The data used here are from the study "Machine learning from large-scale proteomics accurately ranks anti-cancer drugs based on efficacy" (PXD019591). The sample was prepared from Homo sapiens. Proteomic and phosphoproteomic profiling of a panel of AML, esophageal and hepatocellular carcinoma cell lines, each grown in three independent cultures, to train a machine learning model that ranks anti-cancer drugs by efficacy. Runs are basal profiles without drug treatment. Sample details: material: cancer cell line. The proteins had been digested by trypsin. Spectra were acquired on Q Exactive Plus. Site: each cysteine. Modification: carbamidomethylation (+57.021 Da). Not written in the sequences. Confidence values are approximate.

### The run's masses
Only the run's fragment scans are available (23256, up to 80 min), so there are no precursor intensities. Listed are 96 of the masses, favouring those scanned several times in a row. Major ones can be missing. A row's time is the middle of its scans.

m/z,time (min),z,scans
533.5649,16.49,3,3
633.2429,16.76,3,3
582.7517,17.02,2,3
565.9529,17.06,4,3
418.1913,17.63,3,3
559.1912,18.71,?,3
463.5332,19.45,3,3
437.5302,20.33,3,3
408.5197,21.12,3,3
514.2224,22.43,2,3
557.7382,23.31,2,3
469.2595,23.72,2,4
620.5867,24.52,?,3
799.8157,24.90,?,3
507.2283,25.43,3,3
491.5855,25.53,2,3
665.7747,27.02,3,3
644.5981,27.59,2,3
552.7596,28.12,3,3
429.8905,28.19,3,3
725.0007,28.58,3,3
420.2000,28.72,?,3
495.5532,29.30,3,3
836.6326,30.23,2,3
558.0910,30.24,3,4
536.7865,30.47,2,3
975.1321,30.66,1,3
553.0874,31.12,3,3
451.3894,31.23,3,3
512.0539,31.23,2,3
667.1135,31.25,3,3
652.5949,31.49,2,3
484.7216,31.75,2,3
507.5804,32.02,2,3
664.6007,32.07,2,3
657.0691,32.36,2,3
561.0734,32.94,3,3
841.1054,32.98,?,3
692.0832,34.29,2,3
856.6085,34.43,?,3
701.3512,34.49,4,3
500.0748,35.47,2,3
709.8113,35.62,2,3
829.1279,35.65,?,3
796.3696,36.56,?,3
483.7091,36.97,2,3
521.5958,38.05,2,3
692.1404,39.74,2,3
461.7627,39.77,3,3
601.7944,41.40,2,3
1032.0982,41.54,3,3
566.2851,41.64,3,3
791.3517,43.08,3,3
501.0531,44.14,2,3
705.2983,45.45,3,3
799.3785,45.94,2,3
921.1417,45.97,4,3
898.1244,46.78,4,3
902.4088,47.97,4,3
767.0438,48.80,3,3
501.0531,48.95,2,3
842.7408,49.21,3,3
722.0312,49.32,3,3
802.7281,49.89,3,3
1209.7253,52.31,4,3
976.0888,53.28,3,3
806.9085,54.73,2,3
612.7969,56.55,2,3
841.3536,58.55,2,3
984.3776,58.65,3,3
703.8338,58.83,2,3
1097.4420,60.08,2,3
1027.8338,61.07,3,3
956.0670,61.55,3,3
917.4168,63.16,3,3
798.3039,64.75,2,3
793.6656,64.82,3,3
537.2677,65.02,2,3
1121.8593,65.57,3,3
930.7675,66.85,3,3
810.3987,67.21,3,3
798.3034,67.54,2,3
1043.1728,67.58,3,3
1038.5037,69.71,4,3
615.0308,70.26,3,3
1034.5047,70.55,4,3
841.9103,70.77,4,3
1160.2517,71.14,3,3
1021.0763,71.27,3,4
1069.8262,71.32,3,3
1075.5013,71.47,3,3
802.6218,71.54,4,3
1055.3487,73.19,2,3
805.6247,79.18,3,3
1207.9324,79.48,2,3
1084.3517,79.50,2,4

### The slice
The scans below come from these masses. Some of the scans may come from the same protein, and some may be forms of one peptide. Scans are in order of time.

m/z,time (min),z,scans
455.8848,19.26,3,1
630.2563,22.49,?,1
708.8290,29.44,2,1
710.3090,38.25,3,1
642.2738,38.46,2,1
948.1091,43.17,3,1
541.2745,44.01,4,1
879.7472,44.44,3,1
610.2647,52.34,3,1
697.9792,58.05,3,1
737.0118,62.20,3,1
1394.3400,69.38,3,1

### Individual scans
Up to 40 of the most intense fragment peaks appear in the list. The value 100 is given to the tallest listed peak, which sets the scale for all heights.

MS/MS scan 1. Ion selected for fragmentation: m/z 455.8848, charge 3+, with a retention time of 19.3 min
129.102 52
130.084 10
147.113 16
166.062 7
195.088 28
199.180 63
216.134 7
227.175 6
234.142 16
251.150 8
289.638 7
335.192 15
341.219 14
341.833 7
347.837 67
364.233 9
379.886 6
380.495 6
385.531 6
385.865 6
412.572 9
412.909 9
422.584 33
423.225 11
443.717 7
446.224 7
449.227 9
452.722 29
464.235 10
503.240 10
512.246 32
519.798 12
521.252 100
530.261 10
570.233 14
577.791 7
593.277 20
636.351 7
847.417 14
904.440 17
First choice: LIHGS(ph)GKEETSK - almost certain, 99%
Peak identities:
147.113: y1
234.142: y2
335.192: y3
464.235: y4
593.277: y5
380.495: y10+++
227.175: b2
364.233: b3
129.102: y1-H2O
130.084: y1-NH3
216.134: y2-H2O
446.224: y4-H2O
847.417: y8-H3PO4
904.440: y9-H3PO4
452.722: y9-H3PO4++
521.252: y10-H3PO4++
577.791: y11-H3PO4++
199.180: a2
423.225: p-H3PO4+++
195.088: HG internal
251.150: IH internal

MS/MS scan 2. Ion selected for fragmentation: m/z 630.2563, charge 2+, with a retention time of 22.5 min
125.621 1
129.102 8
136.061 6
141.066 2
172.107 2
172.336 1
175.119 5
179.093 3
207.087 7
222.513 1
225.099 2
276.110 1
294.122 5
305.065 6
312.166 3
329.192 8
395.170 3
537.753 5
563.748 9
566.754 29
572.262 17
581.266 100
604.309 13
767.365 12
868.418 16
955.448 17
First choice: S(ph)HSTYSSTPGR - almost certain, 99%
Peak identities:
175.119: y1
329.192: y3
604.309: y6
767.365: y7
868.418: y8
955.448: y9
305.065: b2
312.166: y3-NH3
537.753: y10-H2O++
207.087: b2-H3PO4
294.122: b3-H3PO4
395.170: b4-H3PO4
581.266: p-H3PO4++
225.099: HS internal

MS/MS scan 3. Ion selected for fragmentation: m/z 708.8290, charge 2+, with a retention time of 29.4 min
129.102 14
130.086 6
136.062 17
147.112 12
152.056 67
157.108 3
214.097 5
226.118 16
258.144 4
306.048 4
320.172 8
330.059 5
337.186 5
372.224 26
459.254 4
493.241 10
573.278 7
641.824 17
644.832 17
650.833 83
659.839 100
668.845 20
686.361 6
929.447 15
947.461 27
First choice: RYPSS(ph)ISSSPQK - about even, 40%; alternatively RYPS(ph)SISSSPQK - less likely, 35%; alternatively RYPSSIS(ph)SSPQK - less likely, 10%; alternatively RYPSSISS(ph)SPQK - less likely, 10%
Same sequence; the site is what is uncertain.
Peak identities under the best match:
147.112: y1
372.224: y3
459.254: y4
320.172: b2
129.102: y1-H2O
130.086: y1-NH3
258.144: y2-NH3
573.278: b5-H3PO4
686.361: b6-H3PO4
947.461: b9-H3PO4
659.839: p-H3PO4++
226.118: PQ internal

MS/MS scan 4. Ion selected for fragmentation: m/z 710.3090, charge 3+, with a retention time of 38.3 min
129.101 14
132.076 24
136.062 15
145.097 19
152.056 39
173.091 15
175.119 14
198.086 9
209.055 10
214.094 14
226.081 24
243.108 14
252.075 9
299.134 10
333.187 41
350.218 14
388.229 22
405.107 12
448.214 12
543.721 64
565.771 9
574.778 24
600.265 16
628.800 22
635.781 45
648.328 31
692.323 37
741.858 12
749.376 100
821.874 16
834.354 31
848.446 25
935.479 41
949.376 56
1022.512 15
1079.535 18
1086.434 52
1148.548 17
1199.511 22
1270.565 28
First choice: NQDECVIALHDCNGDVNR - almost certain, 99%
Peak identities:
175.119: y1
388.229: y3
834.354: y7
949.376: y8
1086.434: y9
543.721: y9++
1199.511: y10
600.265: y10++
1270.565: y11
635.781: y11++
692.323: y12++
741.858: y13++
821.874: y14++
243.108: b2
226.081: b2-NH3
405.107: DEC internal

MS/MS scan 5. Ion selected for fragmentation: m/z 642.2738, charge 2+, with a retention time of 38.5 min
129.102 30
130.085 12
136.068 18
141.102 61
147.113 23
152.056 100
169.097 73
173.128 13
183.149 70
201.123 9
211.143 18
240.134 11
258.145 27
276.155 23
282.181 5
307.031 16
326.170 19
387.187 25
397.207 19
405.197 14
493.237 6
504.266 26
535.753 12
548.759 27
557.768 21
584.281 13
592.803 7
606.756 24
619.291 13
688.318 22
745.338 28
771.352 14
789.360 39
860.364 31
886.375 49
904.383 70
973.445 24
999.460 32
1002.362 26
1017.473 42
First choice: APIDTS(ph)DVEEK - highly likely, 90%; alternatively APIDT(ph)SDVEEK - less likely, 5%
Same sequence; the site is what is uncertain.
Peak identities under the best match:
147.113: y1
276.155: y2
405.197: y3
504.266: y4
619.291: y5
1002.362: y8
606.756: y10++
169.097: b2
282.181: b3
397.207: b4
129.102: y1-H2O
130.085: y1-NH3
258.145: y2-H2O
387.187: y3-H2O
688.318: y6-H3PO4
789.360: y7-H3PO4
904.383: y8-H3PO4
1017.473: y9-H3PO4
557.768: y10-H3PO4++
141.102: a2
183.149: PI-CO internal
211.143: PI internal
326.170: PID internal

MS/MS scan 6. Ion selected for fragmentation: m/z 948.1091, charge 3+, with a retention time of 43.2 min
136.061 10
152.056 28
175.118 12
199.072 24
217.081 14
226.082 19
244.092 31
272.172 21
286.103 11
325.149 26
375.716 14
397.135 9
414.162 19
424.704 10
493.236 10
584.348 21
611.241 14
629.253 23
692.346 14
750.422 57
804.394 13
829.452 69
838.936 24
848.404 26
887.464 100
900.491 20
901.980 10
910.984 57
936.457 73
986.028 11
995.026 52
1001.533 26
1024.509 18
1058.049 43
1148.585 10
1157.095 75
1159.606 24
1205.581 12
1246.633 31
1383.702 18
First choice: ENVPNSDSQPPPSCLTTAVPS(ph)PSKPR - highly likely, 90%
Peak identities:
175.118: y1
272.172: y2
584.348: y5
848.404: y7
424.704: y7++
936.457: y17++
244.092: b2
750.422: y7-H3PO4
375.716: y7-H3PO4++
838.936: y16-H3PO4++
887.464: y17-H3PO4++
995.026: y19-H3PO4++
226.082: b2-H2O
325.149: b3-H2O
414.162: PNSD internal
629.253: PNSDSQ internal

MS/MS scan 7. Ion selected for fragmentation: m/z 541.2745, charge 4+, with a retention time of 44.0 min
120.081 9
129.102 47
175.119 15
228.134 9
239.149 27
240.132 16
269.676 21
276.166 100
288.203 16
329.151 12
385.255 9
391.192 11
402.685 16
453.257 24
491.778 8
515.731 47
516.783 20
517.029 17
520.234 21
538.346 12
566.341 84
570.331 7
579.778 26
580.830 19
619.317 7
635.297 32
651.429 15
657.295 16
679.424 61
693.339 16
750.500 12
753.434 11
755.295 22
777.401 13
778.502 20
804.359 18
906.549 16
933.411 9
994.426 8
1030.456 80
First choice: NRLS(ph)LLVQKPEFHEDTR - almost certain, 99%
Peak identities:
175.119: y1
276.166: y2
391.192: y3
520.234: y4
657.295: y5
329.151: y5++
804.359: y6
402.685: y6++
933.411: y7
1030.456: y8
515.731: y8++
579.778: y9++
693.339: y11++
777.401: b6
635.297: y10-NH3++
453.257: b4-H3PO4
566.341: b5-H3PO4
679.424: b6-H3PO4
906.549: b8-H3PO4
516.783: p-H3PO4++++
228.134: VQ internal
755.295: PEFHED internal
120.081: immonium F

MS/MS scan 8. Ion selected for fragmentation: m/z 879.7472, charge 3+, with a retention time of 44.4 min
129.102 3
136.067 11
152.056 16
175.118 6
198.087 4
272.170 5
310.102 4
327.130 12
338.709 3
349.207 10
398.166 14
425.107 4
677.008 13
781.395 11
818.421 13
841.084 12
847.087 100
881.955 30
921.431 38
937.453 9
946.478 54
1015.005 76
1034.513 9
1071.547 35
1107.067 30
First choice: S(ph)QEALHEQSSYILSSAETPARPR - highly likely, 90%
Peak identities:
175.118: y1
272.170: y2
349.207: y6++
1071.547: y10
881.955: y16++
946.478: y17++
1015.005: y18++
1107.067: y20++
781.395: y21+++
425.107: b3
198.087: b2-H3PO4
327.130: b3-H3PO4
398.166: b4-H3PO4
847.087: p-H3PO4+++

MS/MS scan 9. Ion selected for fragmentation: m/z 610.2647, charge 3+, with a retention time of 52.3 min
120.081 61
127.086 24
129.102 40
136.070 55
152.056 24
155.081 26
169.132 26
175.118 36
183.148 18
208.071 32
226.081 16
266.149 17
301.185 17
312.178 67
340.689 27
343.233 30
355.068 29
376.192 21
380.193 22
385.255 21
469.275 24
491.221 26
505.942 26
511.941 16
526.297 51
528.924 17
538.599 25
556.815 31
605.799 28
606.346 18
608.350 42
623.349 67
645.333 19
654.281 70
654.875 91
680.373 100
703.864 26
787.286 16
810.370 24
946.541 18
First choice: FAFS(ph)SEDEGVGPGPAGPK - about even, 50%; alternatively FAFSS(ph)EDEGVGPGPAGPK - about even, 40%
Same sequence; the site is what is uncertain.
Peak identities under the best match:
301.185: y3
469.275: y5
526.297: y6
623.349: y7
312.178: y7++
680.373: y8
340.689: y8++
129.102: y1-H2O
380.193: PGPAG internal
120.081: immonium F

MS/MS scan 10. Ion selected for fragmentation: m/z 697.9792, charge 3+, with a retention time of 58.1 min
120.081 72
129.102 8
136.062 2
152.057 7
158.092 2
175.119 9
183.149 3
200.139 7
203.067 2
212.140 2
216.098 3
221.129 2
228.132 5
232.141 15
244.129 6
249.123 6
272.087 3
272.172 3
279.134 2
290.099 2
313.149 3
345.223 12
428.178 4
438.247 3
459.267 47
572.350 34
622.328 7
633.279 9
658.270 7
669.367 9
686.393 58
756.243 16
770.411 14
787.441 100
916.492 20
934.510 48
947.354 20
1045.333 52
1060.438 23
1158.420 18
First choice: KDS(ph)DTESSDLFTNLNLGR - highly likely, 85%; alternatively KDSDT(ph)ESSDLFTNLNLGR - less likely, 10%
Same sequence; the site is what is uncertain.
Peak identities under the best match:
175.119: y1
232.141: y2
345.223: y3
459.267: y4
572.350: y5
686.393: y6
787.441: y7
934.510: y8
244.129: b2
756.243: b6
1045.333: b9
1158.420: b10
158.092: y1-NH3
669.367: y6-NH3
770.411: y7-NH3
916.492: y8-H2O
313.149: b3-H3PO4
428.178: b4-H3PO4
658.270: b6-H3PO4
947.354: b9-H3PO4
1060.438: b10-H3PO4
200.139: NL-CO internal
203.067: SD internal
216.098: TN internal
221.129: FT-CO internal
228.132: NL internal
249.123: FT internal
272.087: SSD-H2O internal
290.099: SSD internal
120.081: immonium F

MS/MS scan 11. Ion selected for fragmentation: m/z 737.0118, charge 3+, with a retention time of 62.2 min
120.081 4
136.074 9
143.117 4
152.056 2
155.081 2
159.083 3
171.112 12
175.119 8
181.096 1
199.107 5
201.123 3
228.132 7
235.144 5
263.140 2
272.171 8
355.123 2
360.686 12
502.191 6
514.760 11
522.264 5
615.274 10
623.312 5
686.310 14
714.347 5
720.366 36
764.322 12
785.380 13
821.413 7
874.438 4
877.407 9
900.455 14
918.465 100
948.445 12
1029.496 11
First choice: VYSSS(ph)EFLAVQPTPTFAER - less likely, 30%; alternatively VYS(ph)SSEFLAVQPTPTFAER - less likely, 30%; alternatively VYSS(ph)SEFLAVQPTPTFAER - less likely, 25%
Same sequence; the site is what is uncertain.
Peak identities under the best match:
175.119: y1
522.264: y4
623.312: y5
720.366: y6
360.686: y6++
821.413: y7
918.465: y8
263.140: b2
900.455: y8-H2O
1029.496: y9-NH3
514.760: y9-H2O++
235.144: a2
143.117: AV-CO internal
171.112: AV internal
181.096: PT-H2O internal
199.107: PT internal
228.132: VQ internal
120.081: immonium F
136.074: immonium Y

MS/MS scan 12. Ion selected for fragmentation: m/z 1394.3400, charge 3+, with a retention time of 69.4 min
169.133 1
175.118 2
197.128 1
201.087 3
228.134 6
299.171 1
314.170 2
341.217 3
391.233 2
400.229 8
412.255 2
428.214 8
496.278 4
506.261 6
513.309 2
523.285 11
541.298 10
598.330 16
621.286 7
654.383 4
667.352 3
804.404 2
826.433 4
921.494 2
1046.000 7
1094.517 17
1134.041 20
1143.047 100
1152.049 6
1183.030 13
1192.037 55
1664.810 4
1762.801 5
First choice: EALNIIGDISTSTVSTPVPPPVDDTWLQSASSHS(ph)PTPQR - highly likely, 85%
Peak identities:
175.118: y1
400.229: y3
598.330: y5
1762.801: y15
1192.037: y21++
201.087: b2
314.170: b3
428.214: b4
541.298: b5
654.383: b6
826.433: b8
667.352: y6-H3PO4
804.404: y7-H3PO4
1664.810: y15-H3PO4
1046.000: y19-H3PO4++
1094.517: y20-H3PO4++
1143.047: y21-H3PO4++
1183.030: y21-H2O++
523.285: b5-H2O
921.494: b9-H2O
169.133: PV-CO internal
197.128: PV internal
228.134: LN internal
299.171: ALN internal
341.217: LNI internal
391.233: PVPP internal
412.255: ALNI internal
506.261: PPPVD internal
621.286: PPPVDD internal

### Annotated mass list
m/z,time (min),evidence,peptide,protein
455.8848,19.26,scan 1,LIHGS(ph)GKEETSK,RGS18
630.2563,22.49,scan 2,S(ph)HSTYSSTPGR,BPTF
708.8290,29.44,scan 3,RYPSS(ph)ISSSPQK (site uncertain),UBAP2L
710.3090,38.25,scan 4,NQDECVIALHDCNGDVNR,UBAP2L
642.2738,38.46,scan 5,APIDTS(ph)DVEEK (site uncertain),EXOSC9
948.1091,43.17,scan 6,ENVPNSDSQPPPSCLTTAVPS(ph)PSKPR,SLX4
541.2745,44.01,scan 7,NRLS(ph)LLVQKPEFHEDTR,RGS18
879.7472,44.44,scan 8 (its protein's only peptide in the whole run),S(ph)QEALHEQSSYILSSAETPARPR,USP40 (rests on one peptide)
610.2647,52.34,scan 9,FAFS(ph)SEDEGVGPGPAGPK (site uncertain),MAST3
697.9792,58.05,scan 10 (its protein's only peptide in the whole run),KDS(ph)DTESSDLFTNLNLGR (site uncertain),ZNF330 (rests on one peptide)
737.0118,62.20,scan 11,VYSSS(ph)EFLAVQPTPTFAER (site uncertain),MAST3
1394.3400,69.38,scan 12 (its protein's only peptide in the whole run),EALNIIGDISTSTVSTPVPPPVDDTWLQSASSHS(ph)PTPQR,DNM2 (rests on one peptide)

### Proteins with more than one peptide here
- Scans 1 and 7: 2 peptides of Regulator of G-protein signaling 18 (RGS18, Q9NS28). These scans cover residues 24-35 and 46-62 of its 235 residues.
- Scans 3 and 4: 2 peptides of Ubiquitin-associated protein 2-like (UBAP2L, Q14157). These scans cover residues 64-81 and 601-612 of its 1087 residues.
- Scans 9 and 11: 2 peptides of Microtubule-associated serine/threonine-protein kinase 3 (MAST3, O60307). These scans cover residues 707-725 and 789-806 of its 1309 residues.